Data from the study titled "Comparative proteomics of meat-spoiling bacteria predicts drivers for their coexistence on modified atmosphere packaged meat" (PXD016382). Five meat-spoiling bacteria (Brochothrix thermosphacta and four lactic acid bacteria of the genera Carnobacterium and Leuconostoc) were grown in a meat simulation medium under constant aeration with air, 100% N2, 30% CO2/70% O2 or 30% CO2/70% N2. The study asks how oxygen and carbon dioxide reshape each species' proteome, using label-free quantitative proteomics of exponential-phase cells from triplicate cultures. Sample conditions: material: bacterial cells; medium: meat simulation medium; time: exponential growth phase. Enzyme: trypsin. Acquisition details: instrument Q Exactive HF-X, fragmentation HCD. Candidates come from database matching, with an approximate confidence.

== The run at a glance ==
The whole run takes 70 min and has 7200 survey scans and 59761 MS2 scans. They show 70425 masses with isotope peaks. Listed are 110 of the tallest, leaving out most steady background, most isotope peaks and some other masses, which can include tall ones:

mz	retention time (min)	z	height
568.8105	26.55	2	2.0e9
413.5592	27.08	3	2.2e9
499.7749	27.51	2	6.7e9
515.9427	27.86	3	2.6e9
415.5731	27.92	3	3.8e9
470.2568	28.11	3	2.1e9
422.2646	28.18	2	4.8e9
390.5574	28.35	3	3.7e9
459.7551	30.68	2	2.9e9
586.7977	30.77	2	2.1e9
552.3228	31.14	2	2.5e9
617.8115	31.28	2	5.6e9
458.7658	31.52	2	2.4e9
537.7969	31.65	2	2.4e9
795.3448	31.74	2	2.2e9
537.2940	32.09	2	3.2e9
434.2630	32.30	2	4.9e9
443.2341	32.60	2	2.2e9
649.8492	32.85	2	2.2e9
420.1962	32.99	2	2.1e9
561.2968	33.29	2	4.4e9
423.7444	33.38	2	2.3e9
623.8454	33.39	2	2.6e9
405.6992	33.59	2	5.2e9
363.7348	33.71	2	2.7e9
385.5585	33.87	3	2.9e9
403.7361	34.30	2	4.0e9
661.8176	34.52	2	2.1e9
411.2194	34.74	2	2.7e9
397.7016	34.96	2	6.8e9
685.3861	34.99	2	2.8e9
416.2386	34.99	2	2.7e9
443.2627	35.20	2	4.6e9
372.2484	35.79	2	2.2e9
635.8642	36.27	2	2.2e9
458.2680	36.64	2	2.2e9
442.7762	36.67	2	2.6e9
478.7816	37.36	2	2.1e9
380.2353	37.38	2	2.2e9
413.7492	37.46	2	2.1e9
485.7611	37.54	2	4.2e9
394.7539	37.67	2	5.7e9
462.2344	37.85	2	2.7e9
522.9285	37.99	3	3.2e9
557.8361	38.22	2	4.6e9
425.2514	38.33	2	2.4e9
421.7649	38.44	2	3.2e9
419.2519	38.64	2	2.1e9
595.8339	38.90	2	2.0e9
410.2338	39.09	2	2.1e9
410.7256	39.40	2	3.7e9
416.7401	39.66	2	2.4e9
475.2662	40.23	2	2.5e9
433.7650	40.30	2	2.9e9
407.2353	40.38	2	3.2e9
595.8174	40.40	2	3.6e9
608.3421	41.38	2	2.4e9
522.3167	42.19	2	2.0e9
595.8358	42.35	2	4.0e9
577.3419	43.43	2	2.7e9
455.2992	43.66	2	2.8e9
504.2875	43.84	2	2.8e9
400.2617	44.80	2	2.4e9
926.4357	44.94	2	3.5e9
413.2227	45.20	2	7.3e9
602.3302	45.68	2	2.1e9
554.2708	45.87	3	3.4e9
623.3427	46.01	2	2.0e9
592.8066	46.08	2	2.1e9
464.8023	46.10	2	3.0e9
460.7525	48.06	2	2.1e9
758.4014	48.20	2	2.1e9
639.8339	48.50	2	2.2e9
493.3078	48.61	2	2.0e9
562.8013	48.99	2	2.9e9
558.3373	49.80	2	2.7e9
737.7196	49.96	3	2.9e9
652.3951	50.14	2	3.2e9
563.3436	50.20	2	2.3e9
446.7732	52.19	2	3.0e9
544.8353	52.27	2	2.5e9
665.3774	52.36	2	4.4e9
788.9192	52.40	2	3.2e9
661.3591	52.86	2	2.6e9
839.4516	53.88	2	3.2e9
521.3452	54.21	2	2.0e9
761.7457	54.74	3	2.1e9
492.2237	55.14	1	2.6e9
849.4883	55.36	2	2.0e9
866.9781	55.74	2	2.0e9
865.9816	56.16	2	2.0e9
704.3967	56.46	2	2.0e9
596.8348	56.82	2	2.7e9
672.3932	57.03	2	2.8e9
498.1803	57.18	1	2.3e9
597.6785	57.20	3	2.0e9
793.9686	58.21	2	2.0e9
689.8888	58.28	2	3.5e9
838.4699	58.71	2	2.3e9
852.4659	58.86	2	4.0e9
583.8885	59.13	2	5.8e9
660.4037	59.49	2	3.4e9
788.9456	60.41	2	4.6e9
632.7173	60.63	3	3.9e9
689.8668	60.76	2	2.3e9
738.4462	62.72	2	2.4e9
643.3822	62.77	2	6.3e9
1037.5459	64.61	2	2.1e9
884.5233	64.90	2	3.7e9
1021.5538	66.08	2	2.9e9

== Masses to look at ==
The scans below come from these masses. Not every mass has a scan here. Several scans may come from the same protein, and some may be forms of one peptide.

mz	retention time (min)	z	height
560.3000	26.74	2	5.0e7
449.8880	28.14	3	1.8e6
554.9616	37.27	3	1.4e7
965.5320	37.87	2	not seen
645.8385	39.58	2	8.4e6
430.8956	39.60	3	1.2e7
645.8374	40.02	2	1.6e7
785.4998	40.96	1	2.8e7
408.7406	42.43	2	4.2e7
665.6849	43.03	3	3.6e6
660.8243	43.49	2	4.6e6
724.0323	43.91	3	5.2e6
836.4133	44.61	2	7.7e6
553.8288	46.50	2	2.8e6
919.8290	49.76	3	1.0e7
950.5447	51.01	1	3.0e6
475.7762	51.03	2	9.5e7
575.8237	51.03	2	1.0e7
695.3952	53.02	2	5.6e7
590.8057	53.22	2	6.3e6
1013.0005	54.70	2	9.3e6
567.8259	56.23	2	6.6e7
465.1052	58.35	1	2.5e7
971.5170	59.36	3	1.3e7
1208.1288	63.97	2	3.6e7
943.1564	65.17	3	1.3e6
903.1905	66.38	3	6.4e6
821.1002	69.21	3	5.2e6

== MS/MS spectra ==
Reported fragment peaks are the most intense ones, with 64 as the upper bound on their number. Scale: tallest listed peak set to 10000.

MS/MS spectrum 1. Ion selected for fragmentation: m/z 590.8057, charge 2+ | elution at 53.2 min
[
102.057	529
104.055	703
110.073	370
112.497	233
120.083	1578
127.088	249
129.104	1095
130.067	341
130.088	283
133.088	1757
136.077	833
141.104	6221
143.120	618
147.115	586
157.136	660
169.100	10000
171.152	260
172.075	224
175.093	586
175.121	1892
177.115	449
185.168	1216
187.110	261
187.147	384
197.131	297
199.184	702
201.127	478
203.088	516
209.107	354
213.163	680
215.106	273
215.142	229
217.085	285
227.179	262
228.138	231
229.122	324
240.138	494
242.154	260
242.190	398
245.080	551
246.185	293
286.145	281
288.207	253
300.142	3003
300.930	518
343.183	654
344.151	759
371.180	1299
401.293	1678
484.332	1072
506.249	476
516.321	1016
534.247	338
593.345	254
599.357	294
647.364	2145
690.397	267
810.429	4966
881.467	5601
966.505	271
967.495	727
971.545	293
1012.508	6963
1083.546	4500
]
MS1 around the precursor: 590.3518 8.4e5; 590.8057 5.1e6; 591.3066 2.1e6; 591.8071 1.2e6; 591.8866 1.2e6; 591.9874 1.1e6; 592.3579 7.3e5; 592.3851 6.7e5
Ion assignments: y1 +R at 175.121, y2 +I at 288.207, y3 +I at 401.293, y4 +D at 516.321, y5 +M at 647.364, y6 +Y at 810.429, y7 +A at 881.467, y8 +M at 1012.508, y9 +A at 1083.546, b2 +PA at 169.100, b3 +M at 300.142, b4 +A at 371.180, b5 +Y at 534.247, a2 at 141.104, a4 at 343.183, a5 at 506.249, internal AM-CO at 175.093, internal II-CO at 199.184, internal DI-CO at 201.127, internal AM at 203.088, internal II at 227.179, internal DI at 229.122, Imm-M at 104.055, Imm-Y at 136.077
Potential peptides:
* PAMAYMDIIR: 99%
From: Delta-aminolevulinic acid dehydratase (hemB, A0A291KIZ4)

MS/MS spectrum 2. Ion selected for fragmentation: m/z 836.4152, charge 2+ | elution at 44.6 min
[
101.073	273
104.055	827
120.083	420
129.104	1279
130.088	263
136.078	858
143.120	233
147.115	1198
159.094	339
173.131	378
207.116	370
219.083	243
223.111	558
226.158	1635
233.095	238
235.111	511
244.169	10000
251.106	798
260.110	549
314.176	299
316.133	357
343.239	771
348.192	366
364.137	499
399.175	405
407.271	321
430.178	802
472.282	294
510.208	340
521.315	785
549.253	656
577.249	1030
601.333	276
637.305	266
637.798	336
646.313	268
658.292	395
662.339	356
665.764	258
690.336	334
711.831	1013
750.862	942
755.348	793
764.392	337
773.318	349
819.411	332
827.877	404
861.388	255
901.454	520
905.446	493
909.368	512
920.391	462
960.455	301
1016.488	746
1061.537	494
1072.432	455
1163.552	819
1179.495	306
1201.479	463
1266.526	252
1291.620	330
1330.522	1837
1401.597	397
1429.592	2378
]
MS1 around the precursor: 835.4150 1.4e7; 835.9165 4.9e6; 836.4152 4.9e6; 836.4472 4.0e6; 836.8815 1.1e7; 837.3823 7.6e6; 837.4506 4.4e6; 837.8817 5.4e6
Ion assignments: y1 +K at 147.115, y3 +SN at 348.192, y8 at 905.446, y10 +GV at 1061.537, b2 +SF at 235.111, y1-H2O at 129.104, y1-NH3 at 130.088, a2 at 207.116, Imm-Q at 101.073, Imm-F at 120.083
Potential peptides:
* SFFTQGVSENNISNK: 90%
From: RNA polymerase sigma-54 factor (rpoN, A0A1D2LU76)

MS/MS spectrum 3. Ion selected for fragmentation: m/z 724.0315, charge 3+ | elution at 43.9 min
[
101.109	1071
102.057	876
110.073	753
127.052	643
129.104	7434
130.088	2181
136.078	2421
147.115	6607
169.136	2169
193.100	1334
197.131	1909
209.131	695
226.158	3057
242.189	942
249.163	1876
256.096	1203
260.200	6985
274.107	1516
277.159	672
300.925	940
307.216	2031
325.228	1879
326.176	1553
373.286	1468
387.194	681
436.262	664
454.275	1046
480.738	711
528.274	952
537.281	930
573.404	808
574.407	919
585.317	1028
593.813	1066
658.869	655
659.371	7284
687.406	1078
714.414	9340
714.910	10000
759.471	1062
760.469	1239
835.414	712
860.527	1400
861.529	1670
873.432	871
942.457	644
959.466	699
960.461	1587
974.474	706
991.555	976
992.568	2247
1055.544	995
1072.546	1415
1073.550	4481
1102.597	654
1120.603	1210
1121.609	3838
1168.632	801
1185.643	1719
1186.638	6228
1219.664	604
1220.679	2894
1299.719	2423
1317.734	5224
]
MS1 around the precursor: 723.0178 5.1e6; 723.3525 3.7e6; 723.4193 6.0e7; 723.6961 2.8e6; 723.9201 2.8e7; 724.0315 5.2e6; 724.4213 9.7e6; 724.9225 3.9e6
Ion assignments: y1 +K at 147.115, y6 at 687.406, y10 at 1102.597, y14^2 at 835.414, b3 +GSE at 274.107, b4 +I at 387.194, y1-H2O at 129.104, y1-NH3 at 130.088, y11-CH4SO at 1185.643, b2-H2O at 127.052, b3-H2O at 256.096, Imm-K at 101.109, Imm-E at 102.057, Imm-Y at 136.078, y11-CH4SO 13C at 1186.638
Potential peptides:
* GSEIIYQEM[+15.9949]GLNMPESVKK at M+1: 55%
* GSEIIYQEMGLNM[+15.9949]PESVKK at M+1: 15%
* anything else: 30%
Too few site-determining ions to place the modification firmly.
From: ABC transporter substrate-binding protein (BTBSAS_10010, A0A1D2KS97), if the peptide is right

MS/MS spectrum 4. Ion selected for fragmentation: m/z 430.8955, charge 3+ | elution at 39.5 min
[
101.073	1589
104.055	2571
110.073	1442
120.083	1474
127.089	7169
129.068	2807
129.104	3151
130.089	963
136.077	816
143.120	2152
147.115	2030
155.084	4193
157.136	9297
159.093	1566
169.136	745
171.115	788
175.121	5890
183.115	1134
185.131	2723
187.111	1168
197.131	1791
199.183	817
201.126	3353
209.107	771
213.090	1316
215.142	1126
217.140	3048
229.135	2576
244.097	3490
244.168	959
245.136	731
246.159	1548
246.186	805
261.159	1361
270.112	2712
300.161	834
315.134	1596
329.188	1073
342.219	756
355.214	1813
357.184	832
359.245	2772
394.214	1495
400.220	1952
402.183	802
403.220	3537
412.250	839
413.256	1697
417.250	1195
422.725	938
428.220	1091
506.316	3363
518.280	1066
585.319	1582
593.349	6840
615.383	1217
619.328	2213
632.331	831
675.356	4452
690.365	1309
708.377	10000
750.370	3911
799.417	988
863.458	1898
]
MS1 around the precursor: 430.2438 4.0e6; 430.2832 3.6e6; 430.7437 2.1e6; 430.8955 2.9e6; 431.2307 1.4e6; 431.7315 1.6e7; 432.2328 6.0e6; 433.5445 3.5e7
Ion assignments: y1 +K at 147.115, y3 +HA at 355.214, y4 +Y at 518.280, y5 +T at 619.328, y6 +M at 750.370, y7 +I at 863.458, b2 +AG at 129.068, b4 +AD at 315.134, b5 +I at 428.220, y1-H2O at 129.104, y1-NH3 at 130.089, y2-NH3 at 201.126, a2 at 101.073, internal GAD at 244.097, internal ADI at 300.161, internal GADI at 357.184, internal TYH at 402.183, Imm-M at 104.055, Imm-H at 110.073, Imm-Y at 136.077
Potential peptides:
* AGADIIMTYHAK: 99%
From: Delta-aminolevulinic acid dehydratase (hemB, A0A291KIZ4)
Likely co-fragmented peptide: GPDSFLAR (2+), giving b2 at 155.084, y1 at 175.121, y2 at 246.159, b3 at 270.112, y3 at 359.245, y4 at 506.316, y5 at 593.349, y6 at 708.377

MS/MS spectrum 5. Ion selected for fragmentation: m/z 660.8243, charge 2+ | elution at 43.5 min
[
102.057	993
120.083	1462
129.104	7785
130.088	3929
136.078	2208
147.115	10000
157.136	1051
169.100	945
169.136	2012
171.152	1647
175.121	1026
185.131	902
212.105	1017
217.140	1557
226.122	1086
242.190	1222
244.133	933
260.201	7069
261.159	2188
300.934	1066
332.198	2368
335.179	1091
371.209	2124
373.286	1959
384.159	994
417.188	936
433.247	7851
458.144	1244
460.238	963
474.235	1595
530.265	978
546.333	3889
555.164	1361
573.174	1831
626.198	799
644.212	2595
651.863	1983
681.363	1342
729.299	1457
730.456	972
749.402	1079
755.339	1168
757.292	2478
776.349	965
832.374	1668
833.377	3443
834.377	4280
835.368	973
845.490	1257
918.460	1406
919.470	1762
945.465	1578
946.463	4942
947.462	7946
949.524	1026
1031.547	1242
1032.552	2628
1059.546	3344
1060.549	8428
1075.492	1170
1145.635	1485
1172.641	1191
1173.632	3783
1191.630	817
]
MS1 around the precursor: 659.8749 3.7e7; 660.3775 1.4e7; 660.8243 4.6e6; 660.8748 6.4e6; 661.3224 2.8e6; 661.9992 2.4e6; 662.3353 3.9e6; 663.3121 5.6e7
Ion assignments: none
Potential peptides: no confident match

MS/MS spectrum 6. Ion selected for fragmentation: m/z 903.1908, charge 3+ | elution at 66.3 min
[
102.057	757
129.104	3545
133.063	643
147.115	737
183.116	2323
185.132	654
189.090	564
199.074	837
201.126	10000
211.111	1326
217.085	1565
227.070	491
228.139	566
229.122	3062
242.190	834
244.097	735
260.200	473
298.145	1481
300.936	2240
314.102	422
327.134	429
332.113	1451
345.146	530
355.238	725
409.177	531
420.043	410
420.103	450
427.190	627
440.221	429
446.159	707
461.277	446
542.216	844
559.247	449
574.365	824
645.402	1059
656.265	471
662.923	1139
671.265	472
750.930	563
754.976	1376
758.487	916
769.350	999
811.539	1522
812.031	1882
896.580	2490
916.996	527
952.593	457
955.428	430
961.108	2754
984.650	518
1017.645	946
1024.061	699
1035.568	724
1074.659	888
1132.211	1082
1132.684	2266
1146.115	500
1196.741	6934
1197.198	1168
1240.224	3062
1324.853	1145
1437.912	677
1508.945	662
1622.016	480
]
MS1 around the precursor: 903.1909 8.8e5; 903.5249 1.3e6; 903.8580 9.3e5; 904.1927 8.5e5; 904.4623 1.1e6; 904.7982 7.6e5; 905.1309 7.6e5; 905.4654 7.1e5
Ion assignments: y1 +K at 147.115, y4 +NTV at 461.277, y5 +L at 574.365, y6 +A at 645.402, y7 +I at 758.487, y9 +LI at 984.650, y11 +PD at 1196.741, y12 +K at 1324.853, y12^2 at 662.923, y13 +L at 1437.912, y14 +A at 1508.945, y14^2 at 754.976, y15^2 +I at 811.539, y17^2 +GI at 896.580, y18^2 +E at 961.108, y19^2 +L at 1017.645, y20^2 +N at 1074.659, y23^2 +SED at 1240.224, b2 +EV at 229.122, y1-H2O at 129.104, y18-NH3^2 at 952.593, b2-H2O at 211.111, b3-H2O at 298.145, b4-H2O at 427.190, b5-H2O at 542.216, b6-H2O at 656.265, b7-H2O at 769.350, b9-H2O at 955.428, a1 at 102.057, a2 at 201.126, internal IA at 185.132, internal SE-CO at 189.090, internal SE-H2O at 199.074, internal SE at 217.085, internal NL at 228.139, internal LK at 242.190, internal SED-H2O at 314.102, internal SED at 332.113, internal GIIA at 355.238, internal SEDN at 446.159
Potential peptides:
* EVSEDNLEGIIALKPDLIIALNTVK: 99%
From: ABC transporter substrate-binding protein (BTBSAS_10010, A0A1D2KS97)

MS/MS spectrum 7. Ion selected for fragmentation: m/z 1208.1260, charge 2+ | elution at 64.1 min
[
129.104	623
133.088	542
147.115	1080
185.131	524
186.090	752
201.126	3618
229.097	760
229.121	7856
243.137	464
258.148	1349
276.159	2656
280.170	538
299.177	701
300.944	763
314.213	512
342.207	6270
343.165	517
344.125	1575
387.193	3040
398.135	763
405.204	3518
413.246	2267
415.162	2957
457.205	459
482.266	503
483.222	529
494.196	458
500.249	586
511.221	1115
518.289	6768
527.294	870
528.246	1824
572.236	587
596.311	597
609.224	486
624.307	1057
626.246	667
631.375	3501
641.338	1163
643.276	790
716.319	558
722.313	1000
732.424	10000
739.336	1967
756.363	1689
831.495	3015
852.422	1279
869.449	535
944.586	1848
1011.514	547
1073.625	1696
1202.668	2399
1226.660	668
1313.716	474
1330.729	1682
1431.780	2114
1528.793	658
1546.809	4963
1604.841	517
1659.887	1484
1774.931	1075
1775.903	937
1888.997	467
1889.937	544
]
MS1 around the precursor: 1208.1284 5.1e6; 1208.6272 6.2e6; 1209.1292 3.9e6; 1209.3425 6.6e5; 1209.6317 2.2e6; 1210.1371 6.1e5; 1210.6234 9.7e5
Ion assignments: y1 +K at 147.115, y2 +E at 276.159, y3 +E at 405.204, y4 +L at 518.289, y5 +L at 631.375, y6 +T at 732.424, y7 +V at 831.495, y8 +L at 944.586, y9 +E at 1073.625, y10 +E at 1202.668, y11 +Q at 1330.729, y12 +T at 1431.780, y13 +D at 1546.809, y14 +I at 1659.887, y15 +D at 1774.931, b2 +DL at 229.121, b3 +I at 342.207, b4 +A at 413.246, b5 +N at 527.294, b6 +N at 641.338, b7 +D at 756.363, b8 +I at 869.449, y1-H2O at 129.104, y2-H2O at 258.148, y3-H2O at 387.193, y13-H2O at 1528.793, b6-NH3 at 624.307, b7-NH3 at 739.336, b8-NH3 at 852.422, a2 at 201.126, a3 at 314.213, internal IA at 185.131, internal AN at 186.090, internal NN at 229.097, internal EL at 243.137, internal IAN at 299.177, internal NDI at 343.165, internal NND at 344.125, internal ANND at 415.162
Potential peptides:
* DLIANNDIDTQEELVTLLEEK: 99%
From: Arginine repressor (argR, A0A1D2LVQ4)

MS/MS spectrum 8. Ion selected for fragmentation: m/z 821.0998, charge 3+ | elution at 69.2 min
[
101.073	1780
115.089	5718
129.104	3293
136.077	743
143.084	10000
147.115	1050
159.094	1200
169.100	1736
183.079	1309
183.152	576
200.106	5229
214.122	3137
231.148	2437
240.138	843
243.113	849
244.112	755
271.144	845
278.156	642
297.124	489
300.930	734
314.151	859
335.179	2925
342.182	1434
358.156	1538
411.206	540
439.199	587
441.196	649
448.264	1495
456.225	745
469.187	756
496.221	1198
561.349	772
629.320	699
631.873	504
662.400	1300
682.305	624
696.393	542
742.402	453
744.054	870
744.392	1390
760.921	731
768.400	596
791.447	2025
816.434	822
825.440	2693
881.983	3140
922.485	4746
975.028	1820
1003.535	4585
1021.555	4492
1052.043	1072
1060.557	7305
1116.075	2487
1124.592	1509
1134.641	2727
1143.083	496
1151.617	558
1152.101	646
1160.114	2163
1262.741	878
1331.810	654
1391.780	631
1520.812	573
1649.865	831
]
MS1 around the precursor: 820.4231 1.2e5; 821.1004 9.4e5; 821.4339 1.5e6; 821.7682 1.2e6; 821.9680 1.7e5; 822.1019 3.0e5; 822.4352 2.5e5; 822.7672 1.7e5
Ion assignments: y1 +K at 147.115, y2 +M at 278.156, y3 +G at 335.179, y4 +L at 448.264, y5 +L at 561.349, y6 +T at 662.400, y7 +E at 791.447, y8 +M at 922.485, y9 +V at 1021.555, y10 +I at 1134.641, y11 +K at 1262.741, y11^2 at 631.873, y12 +E at 1391.780, y12^2 at 696.393, y13 +E at 1520.812, y13^2 at 760.921, y14 +E at 1649.865, y14^2 at 825.440, y15^2 +I at 881.983, y16^2 +W at 975.028, y17^2 +G at 1003.535, y18^2 +N at 1060.557, y19^2 +Q at 1124.592, y20^2 +A at 1160.114, b2 +AA at 143.084, b3 +A at 214.122, b4 +Q at 342.182, b5 +N at 456.225, y1-H2O at 129.104, y14-H2O^2 at 816.434, y18-NH3^2 at 1052.043, y19-NH3^2 at 1116.075, b5-NH3 at 439.199, b6-NH3 at 496.221, b7-NH3 at 682.305, a2 at 115.089, internal AQ at 200.106, internal QN at 243.113, internal GW at 244.112, internal AAQ at 271.144, internal AQN at 314.151, internal NGW at 358.156, Imm-Q at 101.073, Imm-W at 159.094
Potential peptides:
* AAAQNGWIEEEKIVMETLLGMK: 99%
From: Delta-aminolevulinic acid dehydratase (hemB, A0A291KIZ4)

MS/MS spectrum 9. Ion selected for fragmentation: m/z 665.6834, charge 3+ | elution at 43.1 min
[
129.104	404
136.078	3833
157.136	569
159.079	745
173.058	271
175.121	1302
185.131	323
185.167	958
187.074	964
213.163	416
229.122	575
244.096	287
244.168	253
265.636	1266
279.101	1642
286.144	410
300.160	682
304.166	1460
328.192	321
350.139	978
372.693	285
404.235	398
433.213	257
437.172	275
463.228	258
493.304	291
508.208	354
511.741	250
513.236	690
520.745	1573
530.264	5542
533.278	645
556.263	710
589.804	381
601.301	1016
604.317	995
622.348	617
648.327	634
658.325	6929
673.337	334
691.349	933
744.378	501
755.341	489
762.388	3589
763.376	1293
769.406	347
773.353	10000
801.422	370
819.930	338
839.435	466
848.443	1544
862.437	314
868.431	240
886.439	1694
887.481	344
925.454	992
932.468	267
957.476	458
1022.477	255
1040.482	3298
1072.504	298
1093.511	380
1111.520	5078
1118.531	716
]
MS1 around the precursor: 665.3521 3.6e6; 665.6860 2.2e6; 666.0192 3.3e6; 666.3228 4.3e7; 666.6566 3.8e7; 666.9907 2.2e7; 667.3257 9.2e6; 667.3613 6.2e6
Ion assignments: y1 +R at 175.121, y5 at 604.317, y14^2 at 769.406, y15^2 +T at 819.930, y16^2 +G at 848.443, b2 +DA at 187.074, b3 +I at 300.160, y16-H2O^2 at 839.435, a2 at 159.079
Potential peptides:
* DAIGTGAFHTHGIIQEATR: 90%
From: Delta-aminolevulinic acid dehydratase (hemB, A0A291KIZ4)
Likely co-fragmented peptide: KGFAEASAYDAIDGAPEER (3+), giving y2 at 304.166, b4 at 404.235, y3 at 433.213, y4 at 530.264, b5 at 533.278, y5 at 601.301, y6 at 658.325, b7 at 691.349, b8 at 762.388, y7 at 773.353, y8 at 886.439, b9 at 925.454, y9 at 957.476, b10 at 1040.482, y10 at 1072.504, b11 at 1111.520

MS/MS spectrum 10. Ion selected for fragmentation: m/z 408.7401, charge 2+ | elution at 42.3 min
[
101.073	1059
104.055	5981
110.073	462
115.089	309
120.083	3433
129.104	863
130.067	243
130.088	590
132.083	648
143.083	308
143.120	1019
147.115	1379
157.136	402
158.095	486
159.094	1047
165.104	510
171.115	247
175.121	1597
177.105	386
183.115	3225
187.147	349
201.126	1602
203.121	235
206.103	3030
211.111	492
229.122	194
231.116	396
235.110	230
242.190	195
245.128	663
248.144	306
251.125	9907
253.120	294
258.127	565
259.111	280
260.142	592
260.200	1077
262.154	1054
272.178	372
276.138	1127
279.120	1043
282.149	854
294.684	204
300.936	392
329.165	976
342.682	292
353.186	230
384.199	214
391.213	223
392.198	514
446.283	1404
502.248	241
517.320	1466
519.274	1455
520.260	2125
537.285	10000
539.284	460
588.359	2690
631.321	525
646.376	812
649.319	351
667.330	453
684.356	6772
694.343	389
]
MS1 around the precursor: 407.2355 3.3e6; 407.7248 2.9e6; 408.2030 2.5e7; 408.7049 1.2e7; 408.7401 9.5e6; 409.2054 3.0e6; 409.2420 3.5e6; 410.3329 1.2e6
Ion assignments: y1 +K at 147.115, y2 +I at 260.200, y3 +W at 446.283, y4 +A at 517.320, y5 +A at 588.359, y5^2 at 294.684, b2 +EV at 229.122, y1-H2O at 129.104, y1-NH3 at 130.088, y2-H2O at 242.190, b2-H2O at 211.111, b3-H2O at 282.149, b4-H2O at 353.186, a2 at 201.126, Imm-W at 159.094
Potential peptides:
* EVAAWIK: 99%
From: ABC transporter substrate-binding protein (BTBSAS_10010, A0A1D2KS97)

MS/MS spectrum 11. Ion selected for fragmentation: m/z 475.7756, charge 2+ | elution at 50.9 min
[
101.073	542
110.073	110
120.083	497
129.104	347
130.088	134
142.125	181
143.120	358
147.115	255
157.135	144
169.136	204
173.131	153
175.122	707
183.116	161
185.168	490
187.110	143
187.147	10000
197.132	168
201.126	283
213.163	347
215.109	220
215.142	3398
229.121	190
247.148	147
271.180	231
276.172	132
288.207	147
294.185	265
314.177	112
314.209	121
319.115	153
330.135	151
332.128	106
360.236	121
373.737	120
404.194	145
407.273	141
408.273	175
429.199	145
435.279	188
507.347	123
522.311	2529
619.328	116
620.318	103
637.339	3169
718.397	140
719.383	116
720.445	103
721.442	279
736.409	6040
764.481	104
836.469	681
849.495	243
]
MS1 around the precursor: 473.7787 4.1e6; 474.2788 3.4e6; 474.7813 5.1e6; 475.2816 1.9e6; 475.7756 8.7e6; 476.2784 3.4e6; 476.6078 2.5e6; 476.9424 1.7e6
Ion assignments: y1 +R at 175.122, y2 +I at 288.207, y3 +F at 435.279, y4 +S at 522.311, y5 +D at 637.339, y6 +V at 736.409, y7 +L at 849.495, b2 +TL at 215.142, b3 +V at 314.209, y2-NH3 at 271.180, y5-H2O at 619.328, y5-NH3 at 620.318, y6-H2O at 718.397, y6-NH3 at 719.383, b2-H2O at 197.132, a2 at 187.147, internal LV-CO at 185.168, internal LV at 213.163, Imm-F at 120.083
Potential peptides:
* TLVDSFIR: 99%
From: Arginine repressor (argR, A0A1D2LVQ4)

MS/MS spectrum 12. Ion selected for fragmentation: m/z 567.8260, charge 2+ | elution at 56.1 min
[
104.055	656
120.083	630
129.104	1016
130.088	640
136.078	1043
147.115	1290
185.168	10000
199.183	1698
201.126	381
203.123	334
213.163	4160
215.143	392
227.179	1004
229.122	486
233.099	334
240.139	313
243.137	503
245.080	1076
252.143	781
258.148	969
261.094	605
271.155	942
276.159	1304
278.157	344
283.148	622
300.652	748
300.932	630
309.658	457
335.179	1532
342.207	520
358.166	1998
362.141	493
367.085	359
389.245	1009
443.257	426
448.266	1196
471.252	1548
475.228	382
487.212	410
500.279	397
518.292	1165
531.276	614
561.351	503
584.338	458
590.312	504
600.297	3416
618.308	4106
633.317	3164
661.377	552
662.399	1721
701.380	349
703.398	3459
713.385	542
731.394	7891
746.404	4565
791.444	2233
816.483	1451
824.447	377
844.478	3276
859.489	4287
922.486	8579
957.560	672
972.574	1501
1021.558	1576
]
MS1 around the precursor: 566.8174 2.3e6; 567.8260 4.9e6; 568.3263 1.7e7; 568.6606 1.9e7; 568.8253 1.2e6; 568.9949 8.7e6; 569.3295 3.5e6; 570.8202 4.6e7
Against scan 8, the neutral mass is about 1326.64 Da lighter. Recurring here: scan 8's y2, y3, y4, y5, y6, y7, y8 and y9.
Ion assignments: y1 +K at 147.115, y2 +M at 278.157, y3 +G at 335.179, y4 +L at 448.266, y5 +L at 561.351, y6 +T at 662.399, y7 +E at 791.444, y8 +M at 922.486, y9 +V at 1021.558, b2 +IV at 213.163, y1-H2O at 129.104, y1-NH3 at 130.088, a2 at 185.168, internal MET at 362.141, internal METL at 475.228, Imm-M at 104.055
Potential peptides:
* IVMETLLGMK: 99%
From: Delta-aminolevulinic acid dehydratase (hemB, A0A291KIZ4)

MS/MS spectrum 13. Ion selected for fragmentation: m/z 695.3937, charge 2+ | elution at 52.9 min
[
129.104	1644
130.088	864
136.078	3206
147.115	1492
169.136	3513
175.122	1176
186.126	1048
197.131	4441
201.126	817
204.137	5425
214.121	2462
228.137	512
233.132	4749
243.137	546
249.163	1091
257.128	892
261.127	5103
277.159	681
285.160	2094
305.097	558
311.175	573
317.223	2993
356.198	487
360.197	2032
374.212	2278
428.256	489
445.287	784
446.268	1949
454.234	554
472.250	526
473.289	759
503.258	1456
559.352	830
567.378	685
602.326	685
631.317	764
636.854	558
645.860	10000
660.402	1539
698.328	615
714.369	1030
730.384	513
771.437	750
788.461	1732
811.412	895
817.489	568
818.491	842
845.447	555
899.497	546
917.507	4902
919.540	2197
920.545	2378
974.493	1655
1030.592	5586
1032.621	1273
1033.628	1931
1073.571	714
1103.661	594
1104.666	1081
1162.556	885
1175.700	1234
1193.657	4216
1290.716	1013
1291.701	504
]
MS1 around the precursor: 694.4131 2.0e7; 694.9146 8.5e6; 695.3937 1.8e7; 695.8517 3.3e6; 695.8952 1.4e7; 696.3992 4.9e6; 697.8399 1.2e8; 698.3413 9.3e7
Ion assignments: y1 +K at 147.115, y2 +G at 204.137, y3 +I at 317.223, y4 +E at 446.268, y5 +L at 559.352, y6 +T at 660.402, y7 +Q at 788.461, y8 +E at 917.507, y9 +L at 1030.592, y10 +Y at 1193.657, y11 +P at 1290.716, y11^2 at 645.860, b2 +VP at 197.131, b3 +Y at 360.197, b5 +LE at 602.326, b6 +Q at 730.384, b9 +TLE at 1073.571, y1-H2O at 129.104, y1-NH3 at 130.088, y2-H2O at 186.126, y4-H2O at 428.256, y7-NH3 at 771.437, y8-H2O at 899.497, y11-H2O^2 at 636.854, a2 at 169.136, internal PY-CO at 233.132, internal LE at 243.137, internal YL-CO at 249.163, internal PY at 261.127, internal YL at 277.159, internal PYL at 374.212, internal LEQT at 472.250, internal PYLE at 503.258, internal PYLEQ at 631.317, Imm-Y at 136.078
Potential peptides:
* VPYLEQTLEIGK: 99%
From: ABC transporter substrate-binding protein (BTBSAS_10010, A0A1D2KS97)
Likely co-fragmented peptide: AGVSTYLSGEMFK (2+), giving b3 at 228.137, y6 at 698.328, y7 at 811.412, y10 at 1162.556

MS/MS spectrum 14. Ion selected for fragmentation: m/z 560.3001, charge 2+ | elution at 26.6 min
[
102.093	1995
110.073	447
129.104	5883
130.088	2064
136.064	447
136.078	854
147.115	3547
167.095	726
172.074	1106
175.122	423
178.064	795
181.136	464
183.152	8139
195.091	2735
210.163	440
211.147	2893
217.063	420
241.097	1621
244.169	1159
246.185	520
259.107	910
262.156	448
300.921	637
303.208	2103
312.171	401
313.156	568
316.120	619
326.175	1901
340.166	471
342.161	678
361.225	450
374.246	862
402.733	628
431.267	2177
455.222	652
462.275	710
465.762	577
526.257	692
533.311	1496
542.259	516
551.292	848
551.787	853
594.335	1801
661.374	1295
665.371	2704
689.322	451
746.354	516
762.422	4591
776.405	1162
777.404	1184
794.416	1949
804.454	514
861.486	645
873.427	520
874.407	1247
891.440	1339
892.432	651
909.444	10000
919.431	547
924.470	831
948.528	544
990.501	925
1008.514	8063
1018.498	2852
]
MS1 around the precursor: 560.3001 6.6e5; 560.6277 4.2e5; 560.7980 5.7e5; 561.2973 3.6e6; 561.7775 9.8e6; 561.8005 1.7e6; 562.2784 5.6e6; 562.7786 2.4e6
Ion assignments: y1 +R at 175.122, y2 +S at 262.156, y3 +V at 361.225, y4 +T at 462.275, y5 +A at 533.311, y6 +Q at 661.374, y7 +T at 762.422, y8 +V at 861.486, y9 +S at 948.528, b2 +GN at 172.074, b3 +S at 259.107, y9-H2O^2 at 465.762, b3-H2O at 241.097, b4-H2O at 340.166, precursor-H2O^2 at 551.292, precursor-NH3^2 at 551.787
Potential peptides:
* GNSVTQATVSR: 99%
From: Arginine repressor (argR, A0A1D2LVQ4)

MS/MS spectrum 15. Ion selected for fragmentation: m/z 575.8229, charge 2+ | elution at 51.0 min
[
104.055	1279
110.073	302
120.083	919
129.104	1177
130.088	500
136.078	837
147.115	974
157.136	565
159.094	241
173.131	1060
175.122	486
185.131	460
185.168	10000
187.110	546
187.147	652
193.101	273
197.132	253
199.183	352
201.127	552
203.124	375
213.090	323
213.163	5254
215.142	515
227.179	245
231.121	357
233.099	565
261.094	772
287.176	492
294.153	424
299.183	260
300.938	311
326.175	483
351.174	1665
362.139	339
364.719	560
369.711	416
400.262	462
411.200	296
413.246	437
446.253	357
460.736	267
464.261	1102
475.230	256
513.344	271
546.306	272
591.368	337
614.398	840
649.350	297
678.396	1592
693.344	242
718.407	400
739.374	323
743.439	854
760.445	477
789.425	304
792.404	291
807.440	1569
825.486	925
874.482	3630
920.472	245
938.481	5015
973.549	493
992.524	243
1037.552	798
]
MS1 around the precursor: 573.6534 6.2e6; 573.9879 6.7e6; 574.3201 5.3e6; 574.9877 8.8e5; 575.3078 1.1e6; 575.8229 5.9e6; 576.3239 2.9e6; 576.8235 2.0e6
Against scan 12, the neutral mass is about 15.99 Da heavier. The peaks in common include that scan's b2 and y1. Moved by the same mass: scan 12's y2 to 294.153, y3 to 351.174, y4 to 464.261, y6 to 678.396, y7 to 807.440.
Ion assignments: y1 +K at 147.115, y2 +M[+15.9949] at 294.153, y3 +G at 351.174, y4 +L at 464.261, y6 +TL at 678.396, y7 +E at 807.440, y8 +M at 938.481, y9 +V at 1037.552, b2 +IV at 213.163, y1-H2O at 129.104, y1-NH3 at 130.088, y3-CH4SO at 287.176, y4-CH4SO at 400.262, y4-H2O at 446.253, y5-CH4SO at 513.344, y6-CH4SO at 614.398, y7-CH4SO at 743.439, y7-H2O at 789.425, y8-CH4SO at 874.482, y8-H2O at 920.472, y8-H2O^2 at 460.736, y9-CH4SO at 973.549, a2 at 185.168, internal TL-CO at 187.147, internal TL-H2O at 197.132, internal LL-CO at 199.183, internal VM-CO at 203.124, internal TL at 215.142, internal LL at 227.179, internal VM at 231.121, internal ME-CO at 233.099, internal ME at 261.094, internal METL at 475.230, Imm-M at 104.055
Potential peptides:
* IVMETLLGM[+15.9949]K: 99%
From: Delta-aminolevulinic acid dehydratase (hemB, A0A291KIZ4)

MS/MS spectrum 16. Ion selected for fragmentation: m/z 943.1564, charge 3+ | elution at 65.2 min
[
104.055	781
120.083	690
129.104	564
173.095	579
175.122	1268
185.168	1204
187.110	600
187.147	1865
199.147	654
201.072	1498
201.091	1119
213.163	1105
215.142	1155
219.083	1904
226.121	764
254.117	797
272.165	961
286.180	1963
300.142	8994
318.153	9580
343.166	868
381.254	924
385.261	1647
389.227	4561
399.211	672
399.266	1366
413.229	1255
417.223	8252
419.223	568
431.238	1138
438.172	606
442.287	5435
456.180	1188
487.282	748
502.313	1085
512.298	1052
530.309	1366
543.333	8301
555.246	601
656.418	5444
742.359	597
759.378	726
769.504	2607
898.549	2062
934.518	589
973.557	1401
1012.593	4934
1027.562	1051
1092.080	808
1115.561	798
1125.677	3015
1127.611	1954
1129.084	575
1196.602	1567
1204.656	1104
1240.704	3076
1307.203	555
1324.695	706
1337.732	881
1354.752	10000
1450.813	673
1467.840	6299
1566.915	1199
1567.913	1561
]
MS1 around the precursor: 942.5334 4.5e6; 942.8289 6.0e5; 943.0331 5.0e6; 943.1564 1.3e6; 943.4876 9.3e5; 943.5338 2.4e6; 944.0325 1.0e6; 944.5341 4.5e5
Ion assignments: y1 +R at 175.122, y10 at 1196.602, y11 +K at 1324.695, y18^2 at 1027.562, y19^2 +E at 1092.080, y20^2 +A at 1127.611, b2 +EA at 201.091, b3-H2O at 254.117, b5-H2O at 456.180, b6-H2O at 555.246, a2 at 173.095, Imm-M at 104.055, Imm-F at 120.083
Potential peptides:
* EAASDVAEGADFLIIKPAM[+15.9949]AYMDIIR at M+1: 35%
* EAASDVAEGADFLIIKPAMAYM[+15.9949]DIIR at M+1: 25%
* anything else: 40%
Too few site-determining ions to place the modification firmly.
From: Delta-aminolevulinic acid dehydratase (hemB, A0A291KIZ4), if the peptide is right

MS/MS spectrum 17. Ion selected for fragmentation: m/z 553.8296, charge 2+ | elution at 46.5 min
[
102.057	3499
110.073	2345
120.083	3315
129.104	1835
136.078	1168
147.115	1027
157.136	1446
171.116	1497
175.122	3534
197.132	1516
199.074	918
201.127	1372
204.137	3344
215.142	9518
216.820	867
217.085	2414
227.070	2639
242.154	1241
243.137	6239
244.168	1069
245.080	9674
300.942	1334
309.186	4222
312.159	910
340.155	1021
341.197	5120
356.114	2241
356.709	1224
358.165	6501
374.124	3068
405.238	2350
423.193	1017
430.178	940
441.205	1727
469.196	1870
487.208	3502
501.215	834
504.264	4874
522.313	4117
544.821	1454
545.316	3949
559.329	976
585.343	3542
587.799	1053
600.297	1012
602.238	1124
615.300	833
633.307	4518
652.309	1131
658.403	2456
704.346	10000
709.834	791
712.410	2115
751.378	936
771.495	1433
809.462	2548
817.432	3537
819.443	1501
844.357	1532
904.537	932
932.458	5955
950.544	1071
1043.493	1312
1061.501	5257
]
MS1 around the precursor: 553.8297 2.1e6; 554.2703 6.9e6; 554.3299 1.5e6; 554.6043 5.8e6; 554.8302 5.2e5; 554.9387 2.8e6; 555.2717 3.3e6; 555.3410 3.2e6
Ion assignments: y1 +R at 175.122, y4 +SFI at 522.313, y8 at 950.544, b5 at 585.343, b7 +SF at 819.443, precursor-H2O^2 at 544.821, precursor-NH3^2 at 545.316, Imm-F at 120.083
Potential peptides:
* RTLVDSFIR: 90%
From: Arginine repressor (argR, A0A1D2LVQ4)
Likely co-fragmented peptide: IEDELEDLAEYHGK (3+), giving y1 at 147.115, y2 at 204.137, b2 at 243.137, y3 at 341.197, b3 at 358.165, b4 at 487.208, y4 at 504.264, b5 at 600.297, y5 at 633.307, y6 at 704.346, y7 at 817.432, y8 at 932.458, y9 at 1061.501

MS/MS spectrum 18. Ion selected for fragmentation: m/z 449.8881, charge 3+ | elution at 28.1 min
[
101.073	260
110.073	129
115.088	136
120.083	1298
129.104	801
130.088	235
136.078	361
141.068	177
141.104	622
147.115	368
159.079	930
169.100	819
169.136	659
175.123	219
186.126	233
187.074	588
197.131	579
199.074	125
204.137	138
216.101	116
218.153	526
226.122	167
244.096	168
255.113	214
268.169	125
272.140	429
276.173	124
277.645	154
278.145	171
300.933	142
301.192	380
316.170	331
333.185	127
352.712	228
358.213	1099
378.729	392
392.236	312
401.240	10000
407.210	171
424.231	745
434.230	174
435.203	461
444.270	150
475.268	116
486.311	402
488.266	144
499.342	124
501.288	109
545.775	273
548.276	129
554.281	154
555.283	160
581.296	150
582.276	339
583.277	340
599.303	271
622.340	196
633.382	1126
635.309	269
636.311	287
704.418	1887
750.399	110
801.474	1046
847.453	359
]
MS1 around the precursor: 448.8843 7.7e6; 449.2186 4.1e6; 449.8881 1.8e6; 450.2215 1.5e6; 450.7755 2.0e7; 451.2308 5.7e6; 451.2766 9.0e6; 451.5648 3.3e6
Ion assignments: y1 +K at 147.115, y4 +GDR at 475.268, y5 +F at 622.340, y6 +Q at 750.399, y7 +P at 847.453, y7^2 at 424.231, y10^2 +DGA at 545.775, y11^2 +A at 581.296, b2 +DA at 187.074, y1-H2O at 129.104, y1-NH3 at 130.088, a2 at 159.079, Imm-Q at 101.073, Imm-F at 120.083
Potential peptides:
* DAADGAPQFGDRK: 99%
From: Delta-aminolevulinic acid dehydratase (hemB, A0A291KIZ4)
Likely co-fragmented peptide: DRYFQSNTDAK (3+), giving y2 at 218.153, b2 at 272.140, y4 at 434.230, b3 at 435.203, y5 at 548.276, b4 at 582.276, y6 at 635.309

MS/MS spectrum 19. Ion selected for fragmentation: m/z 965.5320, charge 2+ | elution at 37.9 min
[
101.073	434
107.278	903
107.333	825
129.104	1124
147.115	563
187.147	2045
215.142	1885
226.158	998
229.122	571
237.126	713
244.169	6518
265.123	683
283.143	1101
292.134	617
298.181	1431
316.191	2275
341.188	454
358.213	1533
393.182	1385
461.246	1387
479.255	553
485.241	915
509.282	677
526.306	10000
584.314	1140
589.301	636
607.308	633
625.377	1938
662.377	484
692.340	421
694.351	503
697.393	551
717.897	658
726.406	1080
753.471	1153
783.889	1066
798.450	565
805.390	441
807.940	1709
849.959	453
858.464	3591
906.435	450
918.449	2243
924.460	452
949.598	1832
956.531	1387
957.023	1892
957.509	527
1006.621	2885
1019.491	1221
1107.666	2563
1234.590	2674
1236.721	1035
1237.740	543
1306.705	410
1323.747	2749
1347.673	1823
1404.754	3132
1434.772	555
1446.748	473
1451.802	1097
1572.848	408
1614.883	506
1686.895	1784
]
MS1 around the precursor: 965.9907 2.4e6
Ion assignments: y1 +K at 147.115, y2 +P at 244.169, y3 +N at 358.213, y5 +PA at 526.306, y6 +V at 625.377, y7 +K at 753.471, y9 +PV at 949.598, y10 +G at 1006.621, y11 +T at 1107.666, y12 +E at 1236.721, y13 +S at 1323.747, y13^2 at 662.377, y14 +Q at 1451.802, y14^2 at 726.406, y15 +Y at 1614.883, y15^2 at 807.940, y16^2 +T at 858.464, b2 +TI at 215.142, b3 +T at 316.191, b4 +Y at 479.255, b6 +QS at 694.351, b13 at 1404.754, b15 +PA at 1572.848, b16 +N at 1686.895, y1-H2O at 129.104, y2-H2O at 226.158, y3-NH3 at 341.188, y5-NH3 at 509.282, y14-NH3 at 1434.772, y14-NH3^2 at 717.897, b3-H2O at 298.181, b4-H2O at 461.246, b5-H2O at 589.301, b7-H2O at 805.390, b8-H2O at 906.435, a2 at 187.147, precursor-H2O^2 at 956.531, precursor-NH3^2 at 957.023, internal TY-CO at 237.126, internal TY at 265.123, internal PAN at 283.143, internal YQ at 292.134, internal TYQ at 393.182, Imm-Q at 101.073
Potential peptides:
* TITYQSETGPVKVPANPK: 99%
From: ABC transporter substrate-binding protein (BTBSAS_10010, A0A1D2KS97)

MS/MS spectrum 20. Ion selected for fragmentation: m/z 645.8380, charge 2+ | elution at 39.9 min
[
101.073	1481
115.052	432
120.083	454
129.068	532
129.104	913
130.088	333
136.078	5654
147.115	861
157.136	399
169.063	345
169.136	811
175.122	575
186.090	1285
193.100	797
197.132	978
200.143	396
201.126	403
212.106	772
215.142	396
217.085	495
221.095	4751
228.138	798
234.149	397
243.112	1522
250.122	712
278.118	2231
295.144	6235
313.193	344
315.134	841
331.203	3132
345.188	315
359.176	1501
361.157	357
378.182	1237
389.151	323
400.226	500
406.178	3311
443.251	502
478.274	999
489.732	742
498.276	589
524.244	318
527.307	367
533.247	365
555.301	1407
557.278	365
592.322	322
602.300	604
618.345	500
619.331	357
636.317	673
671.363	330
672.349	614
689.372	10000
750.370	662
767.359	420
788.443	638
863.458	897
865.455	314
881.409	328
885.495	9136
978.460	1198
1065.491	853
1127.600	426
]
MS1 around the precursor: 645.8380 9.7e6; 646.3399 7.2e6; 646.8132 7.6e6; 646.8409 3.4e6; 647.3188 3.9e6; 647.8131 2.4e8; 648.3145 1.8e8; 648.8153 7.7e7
Same neutral mass as scan 4, at another charge and at about the same time. Shared peaks include that scan's b2, b4, y1, y5, y6 and y7.
Ion assignments: y1 +K at 147.115, y5 at 619.331, y6 +M at 750.370, y7 +I at 863.458, b2 +AG at 129.068, b4 +AD at 315.134, b7 +IIM at 672.349, y1-H2O at 129.104, y1-NH3 at 130.088, y2-H2O at 200.143, y2-NH3 at 201.126, y5-NH3 at 602.300, a2 at 101.073, Imm-Y at 136.078
Potential peptides:
* AGADIIMTYHAK: 99%
From: Delta-aminolevulinic acid dehydratase (hemB, A0A291KIZ4)
Likely co-fragmented peptide: INSPNMGQFER (2+), giving y1 at 175.122, b2 at 228.138, y5 at 636.317, y6 at 767.359, y7 at 881.409, y8 at 978.460, y9 at 1065.491

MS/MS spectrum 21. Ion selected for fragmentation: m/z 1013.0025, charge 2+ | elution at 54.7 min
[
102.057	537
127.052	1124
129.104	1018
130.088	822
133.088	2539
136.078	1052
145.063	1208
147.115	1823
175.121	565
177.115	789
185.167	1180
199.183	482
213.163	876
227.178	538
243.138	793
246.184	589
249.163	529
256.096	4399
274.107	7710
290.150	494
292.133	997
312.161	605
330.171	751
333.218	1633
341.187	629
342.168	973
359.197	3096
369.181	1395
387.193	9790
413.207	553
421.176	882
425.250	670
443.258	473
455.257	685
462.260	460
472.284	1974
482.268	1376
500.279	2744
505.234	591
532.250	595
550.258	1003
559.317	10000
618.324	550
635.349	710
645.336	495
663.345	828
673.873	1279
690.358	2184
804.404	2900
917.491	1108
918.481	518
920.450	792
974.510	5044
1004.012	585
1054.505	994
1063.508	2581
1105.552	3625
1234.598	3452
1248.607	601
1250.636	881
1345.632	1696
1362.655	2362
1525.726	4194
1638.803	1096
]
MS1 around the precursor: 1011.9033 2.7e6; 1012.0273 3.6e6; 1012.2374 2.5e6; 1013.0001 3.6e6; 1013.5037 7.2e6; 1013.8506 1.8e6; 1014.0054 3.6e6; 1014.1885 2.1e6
Ion assignments: y1 +K at 147.115, y2 +V at 246.184, y3 +S at 333.218, y4 +E at 462.260, y5 +P at 559.317, y6 +M at 690.358, y7 +N at 804.404, y8 +L at 917.491, y9 +G at 974.510, y10 +M at 1105.552, y11 +E at 1234.598, y12 +Q at 1362.655, y13 +Y at 1525.726, y14 +I at 1638.803, b2 +GS at 145.063, b3 +E at 274.107, b4 +I at 387.193, b5 +I at 500.279, b6 +Y at 663.345, b8 +QE at 920.450, y1-H2O at 129.104, y1-NH3 at 130.088, y12-NH3 at 1345.632, b2-H2O at 127.052, b3-H2O at 256.096, b4-H2O at 369.181, b5-H2O at 482.268, b6-H2O at 645.336, a4 at 359.197, a5 at 472.284, a6 at 635.349, internal II-CO at 199.183, internal II at 227.178, internal EI at 243.138, internal YQ at 292.133, internal SEI-H2O at 312.161, internal SEI at 330.171, internal PESV at 413.207, internal YQE at 421.176, internal SEII at 443.258, Imm-E at 102.057, Imm-Y at 136.078
Potential peptides:
* GSEIIYQEMGLNMPESVK: 99%
From: ABC transporter substrate-binding protein (BTBSAS_10010, A0A1D2KS97)

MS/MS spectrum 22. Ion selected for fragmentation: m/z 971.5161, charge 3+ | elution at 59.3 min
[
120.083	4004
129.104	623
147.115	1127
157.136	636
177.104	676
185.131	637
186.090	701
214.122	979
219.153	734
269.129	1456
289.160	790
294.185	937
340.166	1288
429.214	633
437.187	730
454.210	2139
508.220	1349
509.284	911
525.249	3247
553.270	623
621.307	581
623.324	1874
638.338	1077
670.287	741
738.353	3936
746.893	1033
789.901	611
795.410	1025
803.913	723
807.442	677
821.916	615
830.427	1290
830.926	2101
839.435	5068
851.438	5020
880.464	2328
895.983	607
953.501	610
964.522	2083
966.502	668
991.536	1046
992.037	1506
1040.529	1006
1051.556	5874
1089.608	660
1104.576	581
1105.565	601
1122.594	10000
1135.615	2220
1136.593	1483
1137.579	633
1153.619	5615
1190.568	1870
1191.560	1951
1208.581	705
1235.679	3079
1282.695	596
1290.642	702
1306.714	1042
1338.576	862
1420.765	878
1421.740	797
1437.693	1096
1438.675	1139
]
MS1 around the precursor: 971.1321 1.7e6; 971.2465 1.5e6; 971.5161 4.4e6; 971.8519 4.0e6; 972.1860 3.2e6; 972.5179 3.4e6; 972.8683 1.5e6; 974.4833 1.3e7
Ion assignments: y1 +K at 147.115, y2 +F at 294.185, y4 +SQ at 509.284, y5 +N at 623.324, y6 +D at 738.353, y7 +I at 851.438, y8 +L at 964.522, y9 +S at 1051.556, y10 +A at 1122.594, y11 +I at 1235.679, y12 +A at 1306.714, y13 +N at 1420.765, y17^2 at 880.464, b2 +VN at 214.122, b4 +NT at 429.214, b9 at 1040.529, b10 +L at 1153.619, b13 +PGN at 1421.740, b14^2 +A at 746.893, b15^2 +N at 803.913, b16^2 +A at 839.435, b17^2 +I at 895.983, y1-H2O at 129.104, y10-H2O at 1104.576, y10-NH3 at 1105.565, b10-H2O at 1135.615, b10-NH3 at 1136.593, b16-H2O^2 at 830.427, b16-NH3^2 at 830.926, b19-NH3^2 at 966.502, internal AI-CO at 157.136, internal AI at 185.131, internal NA at 186.090, internal PGN at 269.129, internal PGNA at 340.166, internal PGNAN at 454.210, internal PGNANA at 525.249, Imm-F at 120.083
Potential peptides:
* VNNTLIM[+15.9949]HTLPGNANAIASLIDNSQFK: 99%
From: Arginine repressor (argR, A0A1D2LVQ4)

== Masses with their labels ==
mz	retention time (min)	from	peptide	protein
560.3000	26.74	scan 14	GNSVTQATVSR	argR
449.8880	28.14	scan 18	DAADGAPQFGDRK	hemB
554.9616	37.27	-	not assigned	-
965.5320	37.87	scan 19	TITYQSETGPVKVPANPK	ABC transporter substrate-binding protein (A0A1D2KS97)
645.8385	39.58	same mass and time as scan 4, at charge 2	AGADIIMTYHAK	hemB
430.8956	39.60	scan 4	AGADIIMTYHAK	hemB
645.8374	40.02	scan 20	AGADIIMTYHAK	hemB
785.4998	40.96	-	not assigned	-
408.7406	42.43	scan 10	EVAAWIK	ABC transporter substrate-binding protein (A0A1D2KS97)
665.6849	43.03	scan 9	DAIGTGAFHTHGIIQEATR	hemB
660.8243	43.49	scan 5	not assigned	-
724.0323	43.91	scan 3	GSEIIYQEM[+15.9949]GLNMPESVKK at M+1 (uncertain)	ABC transporter substrate-binding protein (A0A1D2KS97), if the peptide is right
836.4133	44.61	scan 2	SFFTQGVSENNISNK	rpoN
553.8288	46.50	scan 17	RTLVDSFIR	argR
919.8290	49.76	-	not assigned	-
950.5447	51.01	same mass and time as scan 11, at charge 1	TLVDSFIR	argR
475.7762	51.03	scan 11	TLVDSFIR	argR
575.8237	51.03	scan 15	IVMETLLGM[+15.9949]K	hemB
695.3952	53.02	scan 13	VPYLEQTLEIGK	ABC transporter substrate-binding protein (A0A1D2KS97)
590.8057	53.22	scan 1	PAMAYMDIIR	hemB
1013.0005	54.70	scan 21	GSEIIYQEMGLNMPESVK	ABC transporter substrate-binding protein (A0A1D2KS97)
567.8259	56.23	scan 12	IVMETLLGMK	hemB
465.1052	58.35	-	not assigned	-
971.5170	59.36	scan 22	VNNTLIM[+15.9949]HTLPGNANAIASLIDNSQFK	argR
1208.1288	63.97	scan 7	DLIANNDIDTQEELVTLLEEK	argR
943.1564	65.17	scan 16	EAASDVAEGADFLIIKPAM[+15.9949]AYMDIIR at M+1 (only a guess)	hemB, if the peptide is right
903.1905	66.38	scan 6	EVSEDNLEGIIALKPDLIIALNTVK	ABC transporter substrate-binding protein (A0A1D2KS97)
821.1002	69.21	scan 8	AAAQNGWIEEEKIVMETLLGMK	hemB

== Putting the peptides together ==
- Scans 1, 4, 8, 9, 12, 15, 18 and 20: 6 peptides of Delta-aminolevulinic acid dehydratase (hemB, A0A291KIZ4). These scans cover residues 91-109, 211-223, 254-263, 287-308 and 310-321 of its 330 residues. Scan 16 may belong here too.
- Scans 6, 10, 13, 19 and 21: 5 peptides of ABC transporter substrate-binding protein (BTBSAS_10010, A0A1D2KS97). These scans cover residues 38-55, 96-120, 139-150, 157-163 and 206-223 of its 307 residues. Scan 3 may belong here too.
- Scans 7, 11, 14, 17 and 22: 5 peptides of Arginine repressor (argR, A0A1D2LVQ4). These scans cover residues 12-43, 78-86 and 90-116 of its 149 residues.